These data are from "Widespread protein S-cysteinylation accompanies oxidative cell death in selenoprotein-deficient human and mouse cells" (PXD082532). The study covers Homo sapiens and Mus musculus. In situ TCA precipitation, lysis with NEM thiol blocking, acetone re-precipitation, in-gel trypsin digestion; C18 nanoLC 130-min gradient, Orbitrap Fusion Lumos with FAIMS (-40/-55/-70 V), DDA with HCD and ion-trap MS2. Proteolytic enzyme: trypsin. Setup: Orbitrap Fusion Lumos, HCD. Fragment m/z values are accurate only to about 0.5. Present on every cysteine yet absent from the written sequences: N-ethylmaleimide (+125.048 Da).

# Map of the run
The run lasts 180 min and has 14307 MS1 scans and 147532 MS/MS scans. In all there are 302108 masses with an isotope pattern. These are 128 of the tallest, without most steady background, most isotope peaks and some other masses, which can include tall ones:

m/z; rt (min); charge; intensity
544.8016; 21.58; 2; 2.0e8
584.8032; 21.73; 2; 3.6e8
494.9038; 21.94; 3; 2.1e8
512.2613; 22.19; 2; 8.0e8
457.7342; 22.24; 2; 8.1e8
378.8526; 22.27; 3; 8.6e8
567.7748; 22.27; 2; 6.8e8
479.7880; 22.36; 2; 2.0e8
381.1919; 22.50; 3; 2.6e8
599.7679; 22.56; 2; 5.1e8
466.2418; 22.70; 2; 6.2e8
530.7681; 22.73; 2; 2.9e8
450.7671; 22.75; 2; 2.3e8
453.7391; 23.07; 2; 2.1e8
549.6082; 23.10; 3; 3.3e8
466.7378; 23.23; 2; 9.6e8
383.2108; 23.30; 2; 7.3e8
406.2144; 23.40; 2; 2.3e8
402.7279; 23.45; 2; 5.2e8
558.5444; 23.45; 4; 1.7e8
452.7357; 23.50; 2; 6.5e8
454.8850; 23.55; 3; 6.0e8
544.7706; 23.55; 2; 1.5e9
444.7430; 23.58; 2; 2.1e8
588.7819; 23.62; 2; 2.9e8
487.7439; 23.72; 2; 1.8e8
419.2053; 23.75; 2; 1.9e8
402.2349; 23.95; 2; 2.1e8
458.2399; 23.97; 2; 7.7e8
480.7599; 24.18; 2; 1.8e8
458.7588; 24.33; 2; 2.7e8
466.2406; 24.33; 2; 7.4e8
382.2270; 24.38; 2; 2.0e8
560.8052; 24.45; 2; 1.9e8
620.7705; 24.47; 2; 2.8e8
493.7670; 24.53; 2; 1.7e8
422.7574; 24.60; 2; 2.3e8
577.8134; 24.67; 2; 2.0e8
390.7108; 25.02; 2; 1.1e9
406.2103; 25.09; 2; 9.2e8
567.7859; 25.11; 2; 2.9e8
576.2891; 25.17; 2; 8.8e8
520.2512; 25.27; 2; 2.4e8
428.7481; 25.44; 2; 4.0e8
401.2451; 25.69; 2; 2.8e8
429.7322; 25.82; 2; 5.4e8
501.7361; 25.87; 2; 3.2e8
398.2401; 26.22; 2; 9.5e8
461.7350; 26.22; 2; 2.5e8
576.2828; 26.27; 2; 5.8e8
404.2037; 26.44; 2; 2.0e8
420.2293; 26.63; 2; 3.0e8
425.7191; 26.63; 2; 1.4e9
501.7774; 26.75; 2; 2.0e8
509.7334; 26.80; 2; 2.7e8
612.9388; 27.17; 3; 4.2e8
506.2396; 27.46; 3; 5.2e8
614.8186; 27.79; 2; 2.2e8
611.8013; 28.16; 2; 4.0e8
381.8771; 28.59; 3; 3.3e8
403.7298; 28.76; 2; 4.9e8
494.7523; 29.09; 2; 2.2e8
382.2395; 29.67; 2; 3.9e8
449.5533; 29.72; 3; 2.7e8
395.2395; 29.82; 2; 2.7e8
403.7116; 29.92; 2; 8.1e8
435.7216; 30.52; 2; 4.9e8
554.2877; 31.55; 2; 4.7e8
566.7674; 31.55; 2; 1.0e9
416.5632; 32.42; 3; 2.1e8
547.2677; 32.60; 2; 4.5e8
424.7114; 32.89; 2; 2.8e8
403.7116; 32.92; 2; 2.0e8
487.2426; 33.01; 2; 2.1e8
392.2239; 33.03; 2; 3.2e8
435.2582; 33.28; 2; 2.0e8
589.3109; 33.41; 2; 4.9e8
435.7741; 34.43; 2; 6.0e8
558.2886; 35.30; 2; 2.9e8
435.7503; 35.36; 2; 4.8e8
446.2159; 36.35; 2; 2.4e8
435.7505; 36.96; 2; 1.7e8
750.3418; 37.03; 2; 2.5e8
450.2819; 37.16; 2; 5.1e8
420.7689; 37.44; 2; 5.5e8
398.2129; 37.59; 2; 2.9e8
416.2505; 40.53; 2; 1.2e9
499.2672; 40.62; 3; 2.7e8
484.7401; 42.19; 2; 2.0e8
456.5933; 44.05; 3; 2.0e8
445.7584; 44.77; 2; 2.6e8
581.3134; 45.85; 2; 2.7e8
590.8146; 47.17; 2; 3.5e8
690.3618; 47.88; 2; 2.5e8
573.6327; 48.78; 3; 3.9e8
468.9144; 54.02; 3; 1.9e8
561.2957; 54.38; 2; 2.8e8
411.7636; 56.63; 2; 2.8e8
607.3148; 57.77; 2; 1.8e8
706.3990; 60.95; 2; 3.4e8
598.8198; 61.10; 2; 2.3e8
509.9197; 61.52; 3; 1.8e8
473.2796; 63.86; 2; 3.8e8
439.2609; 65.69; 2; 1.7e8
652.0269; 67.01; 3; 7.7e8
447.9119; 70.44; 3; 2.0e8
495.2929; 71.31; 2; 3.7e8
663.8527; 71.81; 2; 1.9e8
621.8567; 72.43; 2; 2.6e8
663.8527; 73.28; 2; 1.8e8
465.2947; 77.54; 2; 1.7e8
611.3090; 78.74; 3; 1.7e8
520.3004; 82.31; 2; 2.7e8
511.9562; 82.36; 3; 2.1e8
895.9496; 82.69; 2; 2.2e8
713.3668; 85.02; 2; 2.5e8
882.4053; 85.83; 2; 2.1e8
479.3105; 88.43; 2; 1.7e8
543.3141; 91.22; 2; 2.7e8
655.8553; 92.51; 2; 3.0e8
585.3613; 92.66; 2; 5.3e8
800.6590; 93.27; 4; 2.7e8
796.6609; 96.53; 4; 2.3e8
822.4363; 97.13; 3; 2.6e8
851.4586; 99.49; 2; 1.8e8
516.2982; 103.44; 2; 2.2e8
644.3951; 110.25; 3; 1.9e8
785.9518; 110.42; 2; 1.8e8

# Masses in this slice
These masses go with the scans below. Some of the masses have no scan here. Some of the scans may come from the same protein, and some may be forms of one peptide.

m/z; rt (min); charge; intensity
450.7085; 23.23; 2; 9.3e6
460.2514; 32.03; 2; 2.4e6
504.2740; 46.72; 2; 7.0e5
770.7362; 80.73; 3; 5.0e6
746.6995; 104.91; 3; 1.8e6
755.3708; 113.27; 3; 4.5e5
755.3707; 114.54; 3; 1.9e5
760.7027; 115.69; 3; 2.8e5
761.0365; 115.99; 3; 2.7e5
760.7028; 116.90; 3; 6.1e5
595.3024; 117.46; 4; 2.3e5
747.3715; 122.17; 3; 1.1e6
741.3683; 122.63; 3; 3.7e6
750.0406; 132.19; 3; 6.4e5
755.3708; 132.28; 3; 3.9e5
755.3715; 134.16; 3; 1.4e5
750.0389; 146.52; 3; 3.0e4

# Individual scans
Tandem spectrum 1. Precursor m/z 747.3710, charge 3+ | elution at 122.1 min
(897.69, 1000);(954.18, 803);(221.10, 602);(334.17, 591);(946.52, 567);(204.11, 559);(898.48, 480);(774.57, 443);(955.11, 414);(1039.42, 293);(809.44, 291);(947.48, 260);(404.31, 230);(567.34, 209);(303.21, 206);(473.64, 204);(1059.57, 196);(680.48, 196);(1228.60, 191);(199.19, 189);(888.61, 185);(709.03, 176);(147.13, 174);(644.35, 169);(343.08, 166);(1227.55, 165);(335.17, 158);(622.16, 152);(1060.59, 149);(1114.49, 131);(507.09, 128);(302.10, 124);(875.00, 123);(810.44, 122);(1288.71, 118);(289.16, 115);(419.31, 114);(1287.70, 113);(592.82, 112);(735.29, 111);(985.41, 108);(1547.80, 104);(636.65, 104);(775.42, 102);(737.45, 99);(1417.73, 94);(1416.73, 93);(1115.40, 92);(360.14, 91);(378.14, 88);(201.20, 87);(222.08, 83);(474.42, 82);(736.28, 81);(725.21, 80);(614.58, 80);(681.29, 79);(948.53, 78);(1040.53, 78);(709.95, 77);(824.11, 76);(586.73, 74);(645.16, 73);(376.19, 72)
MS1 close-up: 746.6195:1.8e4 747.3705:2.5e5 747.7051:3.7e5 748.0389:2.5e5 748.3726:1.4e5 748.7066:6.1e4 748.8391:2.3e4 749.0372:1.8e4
Identified fragments:
147.13  y1
204.11  y2
221.10  b2
303.21  y3
334.17  b3
404.31  y4
419.31  a4
567.34  y5
586.73  y10++
644.35  y11++
680.48  y6
681.29  y6 iso1
709.03  y12++
809.44  y7
810.44  y7 iso1
946.52  y8
947.48  y8 iso1
1059.57  y9
1060.59  y9 iso1
1287.70  y11
1416.73  y12
1417.73  y12 iso1
Plausible peptides:
1. YGIICM[+15.9949]EDLIHEIYTVGK at M+2 | 99%

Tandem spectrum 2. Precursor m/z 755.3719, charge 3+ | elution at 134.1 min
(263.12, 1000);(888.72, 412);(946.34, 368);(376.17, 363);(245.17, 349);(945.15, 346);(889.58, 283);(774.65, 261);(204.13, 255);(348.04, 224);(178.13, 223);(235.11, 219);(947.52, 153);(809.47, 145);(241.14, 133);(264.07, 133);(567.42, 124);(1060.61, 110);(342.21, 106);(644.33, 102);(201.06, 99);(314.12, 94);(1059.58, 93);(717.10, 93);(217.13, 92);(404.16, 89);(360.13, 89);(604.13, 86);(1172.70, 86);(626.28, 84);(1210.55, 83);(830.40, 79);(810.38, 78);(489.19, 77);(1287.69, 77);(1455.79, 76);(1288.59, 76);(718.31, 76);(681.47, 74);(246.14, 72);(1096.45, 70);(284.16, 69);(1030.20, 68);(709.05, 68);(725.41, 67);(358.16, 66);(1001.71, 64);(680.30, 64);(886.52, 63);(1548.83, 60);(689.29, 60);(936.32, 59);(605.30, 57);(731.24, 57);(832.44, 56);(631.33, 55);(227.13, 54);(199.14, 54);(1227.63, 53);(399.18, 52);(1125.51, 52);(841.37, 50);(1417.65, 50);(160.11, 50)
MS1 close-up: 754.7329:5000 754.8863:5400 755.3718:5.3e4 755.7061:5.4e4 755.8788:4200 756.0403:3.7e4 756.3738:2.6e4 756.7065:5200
Identified fragments:
178.13  a1
204.13  y2
235.11  a2
245.17  b4++ or b2-H2O
263.12  b2
284.16  y5++
348.04  y9-H2O+++ or a3
358.16  b3-H2O
376.17  b3
404.16  y4
489.19  b4
567.42  y5
644.33  y11++
680.30  y6
689.29  a5
709.05  y12++
774.65  y13++
809.47  y7
810.38  y7 iso1
830.40  b6-H2O
888.72  y14++
945.15  y15++
946.34  y8
947.52  y8 iso1
1001.71  y16++
1030.20  y17++
1059.58  y9
1172.70  y10
1287.69  y11
1288.59  y11 iso1
1455.79  b11
Plausible peptides:
1. [+42.0106]-YGIICMEDLIHEIYTVGK | 85%

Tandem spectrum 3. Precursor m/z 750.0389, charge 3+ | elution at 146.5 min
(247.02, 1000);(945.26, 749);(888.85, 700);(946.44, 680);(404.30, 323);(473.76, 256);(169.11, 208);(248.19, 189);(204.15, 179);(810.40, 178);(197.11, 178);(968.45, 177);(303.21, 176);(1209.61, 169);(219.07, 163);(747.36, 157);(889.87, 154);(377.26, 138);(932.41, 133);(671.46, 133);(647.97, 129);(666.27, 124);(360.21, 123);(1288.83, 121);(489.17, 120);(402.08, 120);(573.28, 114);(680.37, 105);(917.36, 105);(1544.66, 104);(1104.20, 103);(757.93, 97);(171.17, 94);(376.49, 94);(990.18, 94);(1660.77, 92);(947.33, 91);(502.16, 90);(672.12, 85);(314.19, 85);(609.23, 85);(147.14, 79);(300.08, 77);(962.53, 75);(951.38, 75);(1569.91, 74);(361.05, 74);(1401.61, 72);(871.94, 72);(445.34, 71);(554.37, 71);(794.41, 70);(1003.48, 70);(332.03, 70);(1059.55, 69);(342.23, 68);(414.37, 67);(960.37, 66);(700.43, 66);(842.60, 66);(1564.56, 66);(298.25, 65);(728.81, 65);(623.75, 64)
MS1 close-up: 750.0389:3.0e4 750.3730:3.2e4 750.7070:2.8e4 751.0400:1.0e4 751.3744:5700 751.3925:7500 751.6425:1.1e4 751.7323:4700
Compared with scan 2, the neutral mass is about 16.00 Da lighter. Recurring here: that scan's y2, y4, y6, y9, y14++ and y15++. Shifted by that mass: scan 2's b2 to 247.02, b3 to 360.21.
Identified fragments:
147.14  y1
204.15  y2
219.07  a2
247.02  b2
303.21  y3
342.23  b3-H2O
360.21  b3
404.30  y4
445.34  a4
473.76  y8++
680.37  y6
888.85  y14++
945.26  y15++
1059.55  y9
Plausible peptides:
1. [+26.0157]-YGIICMEDLIHEIYTVGK | 85%

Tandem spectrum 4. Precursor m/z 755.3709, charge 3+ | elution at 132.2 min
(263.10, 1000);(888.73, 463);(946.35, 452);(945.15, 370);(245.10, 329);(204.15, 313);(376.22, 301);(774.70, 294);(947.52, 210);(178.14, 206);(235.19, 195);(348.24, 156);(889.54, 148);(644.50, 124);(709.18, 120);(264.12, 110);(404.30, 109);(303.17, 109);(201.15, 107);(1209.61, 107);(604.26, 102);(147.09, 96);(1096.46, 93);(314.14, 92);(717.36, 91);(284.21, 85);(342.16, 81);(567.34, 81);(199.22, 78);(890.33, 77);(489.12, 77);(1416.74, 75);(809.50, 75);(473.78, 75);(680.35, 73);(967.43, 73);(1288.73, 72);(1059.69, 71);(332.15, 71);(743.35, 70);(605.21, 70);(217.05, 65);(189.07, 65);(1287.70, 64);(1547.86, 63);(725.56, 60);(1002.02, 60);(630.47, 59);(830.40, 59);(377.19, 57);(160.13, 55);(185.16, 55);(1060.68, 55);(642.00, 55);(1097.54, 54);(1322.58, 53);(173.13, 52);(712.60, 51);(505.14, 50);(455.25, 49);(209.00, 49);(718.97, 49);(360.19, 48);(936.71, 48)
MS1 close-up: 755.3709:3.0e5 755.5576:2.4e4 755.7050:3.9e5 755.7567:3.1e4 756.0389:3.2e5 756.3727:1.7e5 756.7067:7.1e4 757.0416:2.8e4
The same precursor as scan 2, but 2 min earlier. The peaks in common include scan 2's y7, y8, y11, y11++, y12++, y13++, y14++ and y15++.
Identified fragments:
147.09  y1
178.14  a1
204.15  y2
235.19  a2
245.10  b2-H2O or b4++
263.10  b2
284.21  y5++
303.17  y3
348.24  a3
376.22  b3
377.19  b3 iso1
404.30  y4
473.78  y8++
567.34  y5
644.50  y11++
680.35  y6
709.18  y12++
717.36  b5
774.70  y13++
809.50  y7
830.40  b6-H2O
888.73  y14++
945.15  y15++
946.35  y8
947.52  y8 iso1
1287.70  y11
1416.74  y12
1547.86  y13
Plausible peptides:
1. [+42.0106]-YGIICMEDLIHEIYTVGK | 85%

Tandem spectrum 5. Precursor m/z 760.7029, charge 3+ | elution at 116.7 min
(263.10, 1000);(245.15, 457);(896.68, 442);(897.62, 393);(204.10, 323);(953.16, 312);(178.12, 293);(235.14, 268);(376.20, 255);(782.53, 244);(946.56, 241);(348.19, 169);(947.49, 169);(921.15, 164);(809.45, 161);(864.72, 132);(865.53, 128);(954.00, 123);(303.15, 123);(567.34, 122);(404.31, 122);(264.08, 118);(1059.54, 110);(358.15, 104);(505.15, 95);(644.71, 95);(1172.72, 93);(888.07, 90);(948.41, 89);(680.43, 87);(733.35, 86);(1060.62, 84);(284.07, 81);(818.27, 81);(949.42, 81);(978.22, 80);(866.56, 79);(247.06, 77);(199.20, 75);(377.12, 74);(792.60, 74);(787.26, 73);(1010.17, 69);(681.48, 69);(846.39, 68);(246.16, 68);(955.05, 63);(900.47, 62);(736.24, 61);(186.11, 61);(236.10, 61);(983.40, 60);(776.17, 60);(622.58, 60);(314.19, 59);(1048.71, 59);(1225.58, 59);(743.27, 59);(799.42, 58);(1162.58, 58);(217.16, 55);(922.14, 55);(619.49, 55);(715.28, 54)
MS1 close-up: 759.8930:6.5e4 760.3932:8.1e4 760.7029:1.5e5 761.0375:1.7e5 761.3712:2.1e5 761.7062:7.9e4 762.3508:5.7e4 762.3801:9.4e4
Against scan 2, the neutral mass is about 15.99 Da heavier. Recurring here: scan 2's y4, y5, y6, y7, y8, y9, y10 and y11++. Shifted by that mass, divided by the ion's charge: scan 2's y13++ to 782.53, y14++ to 896.68, y15++ to 953.16.
Identified fragments:
178.12  a1
186.11  y2-H2O
204.10  y2
235.14  a2
245.15  b2-H2O or b4++
263.10  b2
303.15  y3
348.19  a3
358.15  b3-H2O
376.20  b3
377.12  b3 iso1
404.31  y4
567.34  y5
644.71  y11++
680.43  y6
782.53  y13++
809.45  y7
846.39  b6-H2O
896.68  y14++
946.56  y8
947.49  y8 iso1
953.16  y15++
1059.54  y9
1060.62  y9 iso1
1172.72  y10
Plausible peptides:
1. [+42.0106]-YGIICM[+15.9949]EDLIHEIYTVGK | 75%

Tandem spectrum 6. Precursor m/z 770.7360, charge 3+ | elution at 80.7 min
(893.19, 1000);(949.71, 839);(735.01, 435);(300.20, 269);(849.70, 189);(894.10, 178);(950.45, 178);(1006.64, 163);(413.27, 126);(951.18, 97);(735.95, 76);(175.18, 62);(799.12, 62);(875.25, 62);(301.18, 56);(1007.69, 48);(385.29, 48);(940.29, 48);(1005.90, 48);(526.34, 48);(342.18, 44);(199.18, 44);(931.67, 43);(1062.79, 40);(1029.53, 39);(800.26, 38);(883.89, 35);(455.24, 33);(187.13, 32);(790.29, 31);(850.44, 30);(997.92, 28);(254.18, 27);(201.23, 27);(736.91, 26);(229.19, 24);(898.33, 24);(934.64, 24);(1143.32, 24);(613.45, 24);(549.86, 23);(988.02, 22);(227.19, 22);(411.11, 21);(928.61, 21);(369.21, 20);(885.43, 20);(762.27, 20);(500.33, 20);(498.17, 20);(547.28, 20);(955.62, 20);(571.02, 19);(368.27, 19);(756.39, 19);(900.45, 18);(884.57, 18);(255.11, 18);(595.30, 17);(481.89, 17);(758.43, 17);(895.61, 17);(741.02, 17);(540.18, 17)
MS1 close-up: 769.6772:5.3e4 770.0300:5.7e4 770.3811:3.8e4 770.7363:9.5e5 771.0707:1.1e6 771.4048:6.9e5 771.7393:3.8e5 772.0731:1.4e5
Identified fragments: none
Plausible peptides: no peptide assigned

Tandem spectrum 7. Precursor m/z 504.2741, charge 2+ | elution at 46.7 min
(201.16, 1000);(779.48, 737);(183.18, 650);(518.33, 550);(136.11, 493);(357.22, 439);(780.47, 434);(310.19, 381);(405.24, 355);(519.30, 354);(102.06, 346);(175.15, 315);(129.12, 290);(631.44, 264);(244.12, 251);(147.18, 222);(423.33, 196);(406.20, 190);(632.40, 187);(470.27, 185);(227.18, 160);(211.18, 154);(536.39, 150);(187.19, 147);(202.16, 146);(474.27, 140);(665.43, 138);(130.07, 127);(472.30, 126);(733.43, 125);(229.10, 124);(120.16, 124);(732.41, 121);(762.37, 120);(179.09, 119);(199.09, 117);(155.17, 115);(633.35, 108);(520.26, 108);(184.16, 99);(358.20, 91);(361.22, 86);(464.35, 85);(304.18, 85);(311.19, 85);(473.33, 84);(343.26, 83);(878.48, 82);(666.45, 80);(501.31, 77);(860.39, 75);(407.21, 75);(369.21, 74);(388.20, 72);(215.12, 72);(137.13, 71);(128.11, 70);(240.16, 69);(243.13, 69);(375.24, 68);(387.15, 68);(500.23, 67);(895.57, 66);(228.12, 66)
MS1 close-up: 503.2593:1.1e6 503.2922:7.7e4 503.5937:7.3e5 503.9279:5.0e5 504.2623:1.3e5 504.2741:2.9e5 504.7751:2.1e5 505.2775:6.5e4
Identified fragments:
102.06  a1
129.12  y1-H2O
130.07  b1
136.11  Y immonium
147.18  y1
201.16  a2
211.18  b2-H2O
229.10  b2
310.19  y2
343.26  b3
405.24  y3-H2O
423.33  y3
472.30  b4
536.39  y4
665.43  y5
779.48  y6
780.47  y6 iso1
860.39  y7-H2O
878.48  y7
Plausible peptides:
1. [+42.0106]-SVNELIYK | 85%

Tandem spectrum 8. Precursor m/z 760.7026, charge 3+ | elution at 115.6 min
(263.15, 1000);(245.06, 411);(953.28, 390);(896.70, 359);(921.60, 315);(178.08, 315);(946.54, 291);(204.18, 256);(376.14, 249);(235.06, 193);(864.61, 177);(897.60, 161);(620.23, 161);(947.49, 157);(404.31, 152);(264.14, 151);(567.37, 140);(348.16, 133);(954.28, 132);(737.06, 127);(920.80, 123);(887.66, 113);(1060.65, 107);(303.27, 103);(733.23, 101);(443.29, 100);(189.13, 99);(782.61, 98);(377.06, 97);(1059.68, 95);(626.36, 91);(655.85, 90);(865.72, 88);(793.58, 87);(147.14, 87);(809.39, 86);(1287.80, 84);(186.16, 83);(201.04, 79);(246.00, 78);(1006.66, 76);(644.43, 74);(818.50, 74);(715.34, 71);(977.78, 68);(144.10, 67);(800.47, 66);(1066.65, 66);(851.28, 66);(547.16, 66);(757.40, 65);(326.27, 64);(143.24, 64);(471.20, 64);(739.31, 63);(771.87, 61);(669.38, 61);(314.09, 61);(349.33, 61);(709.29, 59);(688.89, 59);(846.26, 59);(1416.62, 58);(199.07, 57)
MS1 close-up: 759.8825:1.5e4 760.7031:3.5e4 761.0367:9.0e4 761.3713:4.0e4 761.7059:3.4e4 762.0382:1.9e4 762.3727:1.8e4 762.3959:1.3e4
Compared with scan 2, the neutral mass is about 15.99 Da heavier. Shared peaks include that scan's y2, y4, y5, y7, y8, y9, y11 and y11++. Moved by the same mass, divided by the ion's charge: scan 2's y13++ to 782.61, y14++ to 896.70, y15++ to 953.28.
Identified fragments:
147.14  y1
178.08  a1
186.16  y2-H2O
204.18  y2
235.06  a2
245.06  b2-H2O or b4++
263.15  b2
303.27  y3
348.16  a3 or y9-H2O+++
376.14  b3
404.31  y4
567.37  y5
644.43  y11++
782.61  y13++
809.39  y7
887.66  y14-H2O++
896.70  y14++
946.54  y8
947.49  y8 iso1
953.28  y15++
1059.68  y9
1287.80  y11
Plausible peptides:
1. [+42.0106]-YGIICM[+15.9949]EDLIHEIYTVGK | 80%

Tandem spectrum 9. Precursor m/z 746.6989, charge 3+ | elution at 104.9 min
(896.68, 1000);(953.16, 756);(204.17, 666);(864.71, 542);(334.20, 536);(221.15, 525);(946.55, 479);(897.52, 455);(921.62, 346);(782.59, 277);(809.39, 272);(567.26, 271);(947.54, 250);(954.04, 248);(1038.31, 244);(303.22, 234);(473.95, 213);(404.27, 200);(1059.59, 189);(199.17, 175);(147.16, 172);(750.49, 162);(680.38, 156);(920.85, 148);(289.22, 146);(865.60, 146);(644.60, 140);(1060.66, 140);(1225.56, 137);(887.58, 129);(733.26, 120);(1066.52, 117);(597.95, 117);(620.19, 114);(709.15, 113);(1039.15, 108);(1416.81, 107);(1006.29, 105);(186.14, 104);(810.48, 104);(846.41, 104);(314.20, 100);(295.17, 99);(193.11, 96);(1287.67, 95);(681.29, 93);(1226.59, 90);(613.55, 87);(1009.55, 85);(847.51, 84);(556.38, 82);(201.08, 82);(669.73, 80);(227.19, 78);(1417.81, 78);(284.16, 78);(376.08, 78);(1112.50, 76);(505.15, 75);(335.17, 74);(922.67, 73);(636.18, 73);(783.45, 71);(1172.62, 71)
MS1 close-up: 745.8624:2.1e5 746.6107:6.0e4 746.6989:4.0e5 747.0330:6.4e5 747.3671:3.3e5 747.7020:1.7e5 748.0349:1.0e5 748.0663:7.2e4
Against scan 3, the neutral mass is about 10.02 Da lighter. Recurring here: scan 3's y1, y2, y3, y4, y6, y8++ and y9.
Identified fragments:
147.16  y1
186.14  y2-H2O
193.11  a2
204.17  y2
221.15  b2
284.16  y5++
303.22  y3
334.20  b3
404.27  y4
473.95  y8++
567.26  y5
644.60  y11++
680.38  y6
709.15  y12++
782.59  y13++
809.39  y7
810.48  y7 iso1
887.58  y14-H2O++
896.68  y14++
946.55  y8
947.54  y8 iso1
953.16  y15++
1009.55  y16++
1038.31  y17++
1059.59  y9
1060.66  y9 iso1
1066.52  b8
1172.62  y10
1287.67  y11
1416.81  y12
1417.81  y12 iso1
Plausible peptides:
1. YGIICM[+15.9949]EDLIHEIYTVGK | 99%

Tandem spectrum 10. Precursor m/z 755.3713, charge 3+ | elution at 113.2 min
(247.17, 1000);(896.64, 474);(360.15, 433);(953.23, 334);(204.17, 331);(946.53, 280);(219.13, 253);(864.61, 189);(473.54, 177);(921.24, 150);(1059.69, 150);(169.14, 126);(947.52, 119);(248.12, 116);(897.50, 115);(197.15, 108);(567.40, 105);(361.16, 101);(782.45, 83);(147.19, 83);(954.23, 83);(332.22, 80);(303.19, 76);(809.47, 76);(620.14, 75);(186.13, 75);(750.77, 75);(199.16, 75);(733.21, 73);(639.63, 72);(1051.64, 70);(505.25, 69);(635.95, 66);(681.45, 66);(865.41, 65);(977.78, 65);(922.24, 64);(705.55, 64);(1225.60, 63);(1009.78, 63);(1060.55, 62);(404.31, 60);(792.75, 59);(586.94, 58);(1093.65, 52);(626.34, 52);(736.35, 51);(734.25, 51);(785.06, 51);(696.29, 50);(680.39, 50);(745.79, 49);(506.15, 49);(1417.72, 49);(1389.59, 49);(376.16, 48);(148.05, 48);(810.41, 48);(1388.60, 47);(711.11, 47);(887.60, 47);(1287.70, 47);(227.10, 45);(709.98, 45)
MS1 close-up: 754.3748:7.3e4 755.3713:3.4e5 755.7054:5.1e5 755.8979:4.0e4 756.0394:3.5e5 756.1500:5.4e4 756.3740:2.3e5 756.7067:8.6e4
Against scan 3, this peptide measures about 16.00 Da heavier. Recurring here: scan 3's b2, b3, y1, y2, y3, y4 and y6. Moved by the same mass, divided by the ion's charge: that scan's y14++ to 896.64, y15++ to 953.23.
Identified fragments:
147.19  y1
186.13  y2-H2O
204.17  y2
219.13  a2
247.17  b2
303.19  y3
332.22  a3
360.15  b3
361.16  b3 iso1
404.31  y4
567.40  y5
586.94  y10++
680.39  y6
782.45  y13++
809.47  y7
810.41  y7 iso1
887.60  y14-H2O++
896.64  y14++
946.53  y8
947.52  y8 iso1
953.23  y15++
1009.78  y16++
1059.69  y9 or b17++
1287.70  y11
Plausible peptides:
1. [+26.0157]-YGIICM[+15.9949]EDLIHEIYTVGK | 85%

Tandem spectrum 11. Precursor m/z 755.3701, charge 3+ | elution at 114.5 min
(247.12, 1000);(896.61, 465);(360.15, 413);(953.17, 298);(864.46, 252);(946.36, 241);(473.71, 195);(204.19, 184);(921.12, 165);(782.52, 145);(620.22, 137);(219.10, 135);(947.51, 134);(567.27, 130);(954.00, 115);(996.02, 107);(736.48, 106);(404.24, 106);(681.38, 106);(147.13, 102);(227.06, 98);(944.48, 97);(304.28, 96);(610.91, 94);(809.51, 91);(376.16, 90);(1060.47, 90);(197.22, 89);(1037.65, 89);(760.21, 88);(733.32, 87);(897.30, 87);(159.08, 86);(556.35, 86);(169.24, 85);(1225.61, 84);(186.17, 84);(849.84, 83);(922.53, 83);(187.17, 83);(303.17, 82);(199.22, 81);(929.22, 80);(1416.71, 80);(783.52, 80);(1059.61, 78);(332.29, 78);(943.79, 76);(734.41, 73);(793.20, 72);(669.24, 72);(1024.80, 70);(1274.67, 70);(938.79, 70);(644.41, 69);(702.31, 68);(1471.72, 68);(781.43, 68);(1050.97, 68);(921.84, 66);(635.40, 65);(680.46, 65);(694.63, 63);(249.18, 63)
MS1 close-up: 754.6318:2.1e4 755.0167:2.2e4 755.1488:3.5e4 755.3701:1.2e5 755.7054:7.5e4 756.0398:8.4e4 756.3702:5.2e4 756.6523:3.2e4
Same precursor as scan 10. The peaks in common include that scan's y4, y5, y6, y7, y8, y13++, y14++ and y15++.
Identified fragments:
147.13  y1
186.17  y2-H2O
204.19  y2
219.10  a2
247.12  b2
303.17  y3
332.29  a3
360.15  b3
404.24  y4
567.27  y5
635.40  y11-H2O++
644.41  y11++
680.46  y6
782.52  y13++
793.20  b12++
809.51  y7
849.84  b13++
896.61  y14++
921.84  b14-H2O++
946.36  y8
947.51  y8 iso1
953.17  y15++
1059.61  y9
1416.71  y12
Plausible peptides:
1. [+26.0157]-YGIICM[+15.9949]EDLIHEIYTVGK | 85%

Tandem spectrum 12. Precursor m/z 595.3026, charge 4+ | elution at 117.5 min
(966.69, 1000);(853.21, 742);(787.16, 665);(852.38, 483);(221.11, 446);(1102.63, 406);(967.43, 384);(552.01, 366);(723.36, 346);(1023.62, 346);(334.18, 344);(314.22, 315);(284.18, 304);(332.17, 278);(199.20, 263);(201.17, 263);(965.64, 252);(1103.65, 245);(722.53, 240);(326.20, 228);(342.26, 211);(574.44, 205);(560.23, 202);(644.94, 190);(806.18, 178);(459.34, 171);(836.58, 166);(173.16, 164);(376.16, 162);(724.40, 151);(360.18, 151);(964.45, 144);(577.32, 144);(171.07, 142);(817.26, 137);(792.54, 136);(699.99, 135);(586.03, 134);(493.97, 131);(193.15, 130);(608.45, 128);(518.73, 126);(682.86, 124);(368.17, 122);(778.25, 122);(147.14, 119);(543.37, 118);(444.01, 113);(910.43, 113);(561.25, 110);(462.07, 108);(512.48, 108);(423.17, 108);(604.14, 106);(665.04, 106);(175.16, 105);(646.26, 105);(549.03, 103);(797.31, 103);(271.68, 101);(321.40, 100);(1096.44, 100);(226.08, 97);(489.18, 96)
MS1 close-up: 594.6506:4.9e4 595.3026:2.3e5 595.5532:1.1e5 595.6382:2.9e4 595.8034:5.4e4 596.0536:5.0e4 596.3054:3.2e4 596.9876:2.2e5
Compared with scan 9, the neutral mass is about 140.11 Da heavier. Shared peaks include that scan's b2 and b3. Shifted by that mass, divided by the ion's charge: that scan's y13++ to 852.38 (y14++ here), y14++ to 966.69 (y15++ here).
Identified fragments:
175.16  y1
193.15  a2
221.11  b2
334.18  b3
342.26  y3-H2O
360.18  y3
459.34  y4
552.01  y9++
560.23  y5
608.45  y10++
644.94  y15+++
665.04  y11++
722.53  y12++
723.36  y6
724.40  y6 iso1
787.16  y13++
806.18  b6
836.58  y7
852.38  y14++
965.64  y8
966.69  y15++
1102.63  y9 or b18++
Plausible peptides:
1. YGIICMEDLIHEIYTVGKR | 99%

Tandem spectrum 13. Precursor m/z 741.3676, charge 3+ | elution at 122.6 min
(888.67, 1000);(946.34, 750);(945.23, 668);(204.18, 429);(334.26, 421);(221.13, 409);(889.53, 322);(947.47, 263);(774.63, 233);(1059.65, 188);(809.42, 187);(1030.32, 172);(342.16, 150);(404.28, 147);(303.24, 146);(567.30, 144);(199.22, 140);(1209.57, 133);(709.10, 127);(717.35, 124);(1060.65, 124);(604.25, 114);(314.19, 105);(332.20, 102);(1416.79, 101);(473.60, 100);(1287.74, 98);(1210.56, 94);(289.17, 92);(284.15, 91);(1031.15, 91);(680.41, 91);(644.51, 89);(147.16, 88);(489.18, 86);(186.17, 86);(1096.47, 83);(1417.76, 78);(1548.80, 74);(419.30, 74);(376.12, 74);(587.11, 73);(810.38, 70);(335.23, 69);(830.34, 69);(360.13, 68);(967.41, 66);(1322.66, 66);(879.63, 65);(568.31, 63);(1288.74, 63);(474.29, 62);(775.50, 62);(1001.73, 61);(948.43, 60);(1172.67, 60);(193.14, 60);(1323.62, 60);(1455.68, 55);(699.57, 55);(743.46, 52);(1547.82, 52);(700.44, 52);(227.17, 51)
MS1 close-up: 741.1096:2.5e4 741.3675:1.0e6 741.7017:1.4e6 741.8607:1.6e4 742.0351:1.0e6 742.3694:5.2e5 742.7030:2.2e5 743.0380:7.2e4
Against scan 9, this peptide measures about 15.99 Da lighter. Recurring here: scan 9's y7, y8, y9, y10, y11, y11++, y12 and y12++. Shifted by that mass, divided by the ion's charge: that scan's y13++ to 774.63, y14++ to 888.67, y15++ to 945.23, y16++ to 1001.73, y17++ to 1030.32.
Identified fragments:
147.16  y1
186.17  y2-H2O
193.14  a2
204.18  y2
221.13  b2
284.15  y5++
303.24  y3
334.26  b3
404.28  y4
419.30  a4
567.30  y5
568.31  y5 iso1
587.11  y10++
644.51  y11++
680.41  y6
709.10  y12++
774.63  y13++
809.42  y7
810.38  y7 iso1
879.63  y14-H2O++
888.67  y14++
945.23  y15++
946.34  y8
947.47  y8 iso1
1001.73  y16++
1030.32  y17++
1059.65  y9
1060.65  y9 iso1
1172.67  y10
1287.74  y11
1288.74  y11 iso1
1416.79  y12
1417.76  y12 iso1
1547.82  y13
Plausible peptides:
1. YGIICMEDLIHEIYTVGK | 99%

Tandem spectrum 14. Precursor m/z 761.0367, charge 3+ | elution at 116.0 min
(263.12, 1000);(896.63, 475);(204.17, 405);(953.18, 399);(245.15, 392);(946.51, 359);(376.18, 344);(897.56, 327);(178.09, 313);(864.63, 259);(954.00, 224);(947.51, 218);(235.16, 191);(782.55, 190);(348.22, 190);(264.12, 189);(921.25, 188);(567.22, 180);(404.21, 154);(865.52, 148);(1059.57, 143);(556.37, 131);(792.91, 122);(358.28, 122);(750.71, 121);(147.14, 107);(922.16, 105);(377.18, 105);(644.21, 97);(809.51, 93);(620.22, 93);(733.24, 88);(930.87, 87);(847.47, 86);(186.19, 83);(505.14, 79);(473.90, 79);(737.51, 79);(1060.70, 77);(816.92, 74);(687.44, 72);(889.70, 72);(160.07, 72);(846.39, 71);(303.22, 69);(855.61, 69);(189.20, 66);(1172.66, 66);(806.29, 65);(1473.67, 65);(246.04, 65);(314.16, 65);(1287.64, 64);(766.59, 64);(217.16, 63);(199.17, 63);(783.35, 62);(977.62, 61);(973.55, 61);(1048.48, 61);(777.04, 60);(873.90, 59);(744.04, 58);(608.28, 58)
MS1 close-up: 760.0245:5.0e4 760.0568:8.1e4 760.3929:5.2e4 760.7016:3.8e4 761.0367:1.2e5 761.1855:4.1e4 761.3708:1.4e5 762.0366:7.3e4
Against scan 9, this peptide measures about 43.01 Da heavier. Recurring here: that scan's y8++, y9, y10, y11, y11++, y13++, y14++ and y15++.
Identified fragments:
147.14  y1
186.19  y2-H2O
204.17  y2
303.22  y3
348.22  y9-H2O+++ or y9-NH3+++
404.21  y4
473.90  y8++
567.22  y5
644.21  y11++
782.55  y13++
809.51  y7
896.63  y14++
946.51  y8
947.51  y8 iso1
953.18  y15++
1059.57  y9
1060.70  y9 iso1
1172.66  y10
1287.64  y11
Plausible peptides:
1. [+43.0058]-YGIICM[+15.9949]EDLIHEIYTVGK | 80%

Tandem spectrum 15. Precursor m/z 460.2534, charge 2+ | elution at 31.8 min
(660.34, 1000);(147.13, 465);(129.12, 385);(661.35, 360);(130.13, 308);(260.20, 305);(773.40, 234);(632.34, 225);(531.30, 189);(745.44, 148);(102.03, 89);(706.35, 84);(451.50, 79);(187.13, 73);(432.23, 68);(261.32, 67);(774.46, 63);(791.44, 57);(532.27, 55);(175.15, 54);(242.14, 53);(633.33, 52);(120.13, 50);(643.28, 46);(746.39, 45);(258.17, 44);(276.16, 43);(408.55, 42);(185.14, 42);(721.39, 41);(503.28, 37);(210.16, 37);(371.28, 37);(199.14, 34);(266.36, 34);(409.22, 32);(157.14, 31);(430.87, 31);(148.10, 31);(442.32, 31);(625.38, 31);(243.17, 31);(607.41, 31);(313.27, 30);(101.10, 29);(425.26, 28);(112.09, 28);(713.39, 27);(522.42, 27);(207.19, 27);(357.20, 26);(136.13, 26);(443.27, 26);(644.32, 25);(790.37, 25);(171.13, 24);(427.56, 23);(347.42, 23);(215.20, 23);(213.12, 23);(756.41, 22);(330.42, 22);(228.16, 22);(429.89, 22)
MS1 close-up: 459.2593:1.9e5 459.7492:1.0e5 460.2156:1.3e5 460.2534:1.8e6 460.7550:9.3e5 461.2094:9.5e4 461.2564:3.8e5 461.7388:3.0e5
Identified fragments:
120.13  F immonium
129.12  y1-H2O
147.13  y1
171.13  a1
199.14  b1
260.20  y2
313.27  b2
371.28  y3-H2O
432.23  a3
531.30  b4
532.27  b4 iso1
607.41  y5
632.34  a5
643.28  b5-NH3
644.32  b5-NH3 iso1
660.34  b5
661.35  b5 iso1
721.39  y6
745.44  a6
756.41  b6-NH3
773.40  b6
774.46  b6 iso1
Plausible peptides:
1. [+42.0106]-RNFAELK | 85%

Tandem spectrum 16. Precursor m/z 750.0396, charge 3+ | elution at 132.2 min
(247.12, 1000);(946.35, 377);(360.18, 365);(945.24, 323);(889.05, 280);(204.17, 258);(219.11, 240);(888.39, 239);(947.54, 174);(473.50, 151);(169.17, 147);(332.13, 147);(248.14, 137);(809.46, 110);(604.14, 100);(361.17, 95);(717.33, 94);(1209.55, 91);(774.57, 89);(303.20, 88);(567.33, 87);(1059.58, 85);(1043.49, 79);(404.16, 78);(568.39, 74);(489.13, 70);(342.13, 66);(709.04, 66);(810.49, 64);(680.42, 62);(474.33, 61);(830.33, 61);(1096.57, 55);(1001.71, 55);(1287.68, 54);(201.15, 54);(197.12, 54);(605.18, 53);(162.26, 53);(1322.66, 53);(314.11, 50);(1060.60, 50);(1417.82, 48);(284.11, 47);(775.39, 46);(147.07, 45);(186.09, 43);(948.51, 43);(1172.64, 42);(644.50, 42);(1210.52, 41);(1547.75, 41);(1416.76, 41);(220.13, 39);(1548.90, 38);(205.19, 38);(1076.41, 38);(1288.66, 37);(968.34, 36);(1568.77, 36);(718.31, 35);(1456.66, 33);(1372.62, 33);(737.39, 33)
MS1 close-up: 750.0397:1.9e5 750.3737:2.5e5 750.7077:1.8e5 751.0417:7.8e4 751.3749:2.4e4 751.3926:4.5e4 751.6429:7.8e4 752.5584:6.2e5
The same precursor as scan 3, but 14 min earlier. Recurring here: that scan's y1, y2, y3, y4, y6, y9, y14++ and y15++.
Identified fragments:
147.07  y1
186.09  y2-H2O
204.17  y2
219.11  a2
247.12  b2
284.11  y5++
303.20  y3
332.13  a3
360.18  b3
361.17  b3 iso1
404.16  y4
567.33  y5
644.50  y11++
680.42  y6
709.04  y12++
774.57  y13++
809.46  y7
810.49  y7 iso1
888.39  y14++
945.24  y15++
946.35  y8
947.54  y8 iso1
1001.71  y16++
1059.58  y9
1060.60  y9 iso1
1076.41  b8
1172.64  y10
1287.68  y11
1288.66  y11 iso1
1416.76  y12
1547.75  y13
1548.90  y13 iso1
1568.77  b12
Plausible peptides:
1. [+26.0157]-YGIICMEDLIHEIYTVGK | 85%

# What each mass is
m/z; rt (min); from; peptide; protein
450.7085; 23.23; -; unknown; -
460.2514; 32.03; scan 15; [+42.0106]-RNFAELK; RPL7
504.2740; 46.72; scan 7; [+42.0106]-SVNELIYK; RPL7
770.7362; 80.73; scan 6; unknown; -
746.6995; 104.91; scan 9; YGIICM[+15.9949]EDLIHEIYTVGK; RPL7
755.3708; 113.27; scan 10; [+26.0157]-YGIICM[+15.9949]EDLIHEIYTVGK; RPL7
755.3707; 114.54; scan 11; [+26.0157]-YGIICM[+15.9949]EDLIHEIYTVGK; RPL7
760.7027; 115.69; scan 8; [+42.0106]-YGIICM[+15.9949]EDLIHEIYTVGK (uncertain); RPL7, if the peptide is right
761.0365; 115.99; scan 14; [+43.0058]-YGIICM[+15.9949]EDLIHEIYTVGK (uncertain); RPL7, if the peptide is right
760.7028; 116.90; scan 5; [+42.0106]-YGIICM[+15.9949]EDLIHEIYTVGK (uncertain); RPL7, if the peptide is right
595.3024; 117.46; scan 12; YGIICMEDLIHEIYTVGKR; RPL7
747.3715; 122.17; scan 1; YGIICM[+15.9949]EDLIHEIYTVGK at M+2; RPL7
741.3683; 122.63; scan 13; YGIICMEDLIHEIYTVGK; RPL7
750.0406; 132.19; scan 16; [+26.0157]-YGIICMEDLIHEIYTVGK; RPL7
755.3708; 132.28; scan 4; [+42.0106]-YGIICMEDLIHEIYTVGK; RPL7
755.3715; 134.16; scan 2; [+42.0106]-YGIICMEDLIHEIYTVGK; RPL7
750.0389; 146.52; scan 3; [+26.0157]-YGIICMEDLIHEIYTVGK; RPL7

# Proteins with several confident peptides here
- Scans 1, 2, 3, 4, 7, 9, 10, 11, 12, 13, 15 and 16: 4 peptides of Large ribosomal subunit protein uL30 (RPL7, P18124, Homo sapiens). These scans cover residues 23-29, 149-156 and 182-200 of its 248 residues. Scans 5, 8 and 14 may belong here too.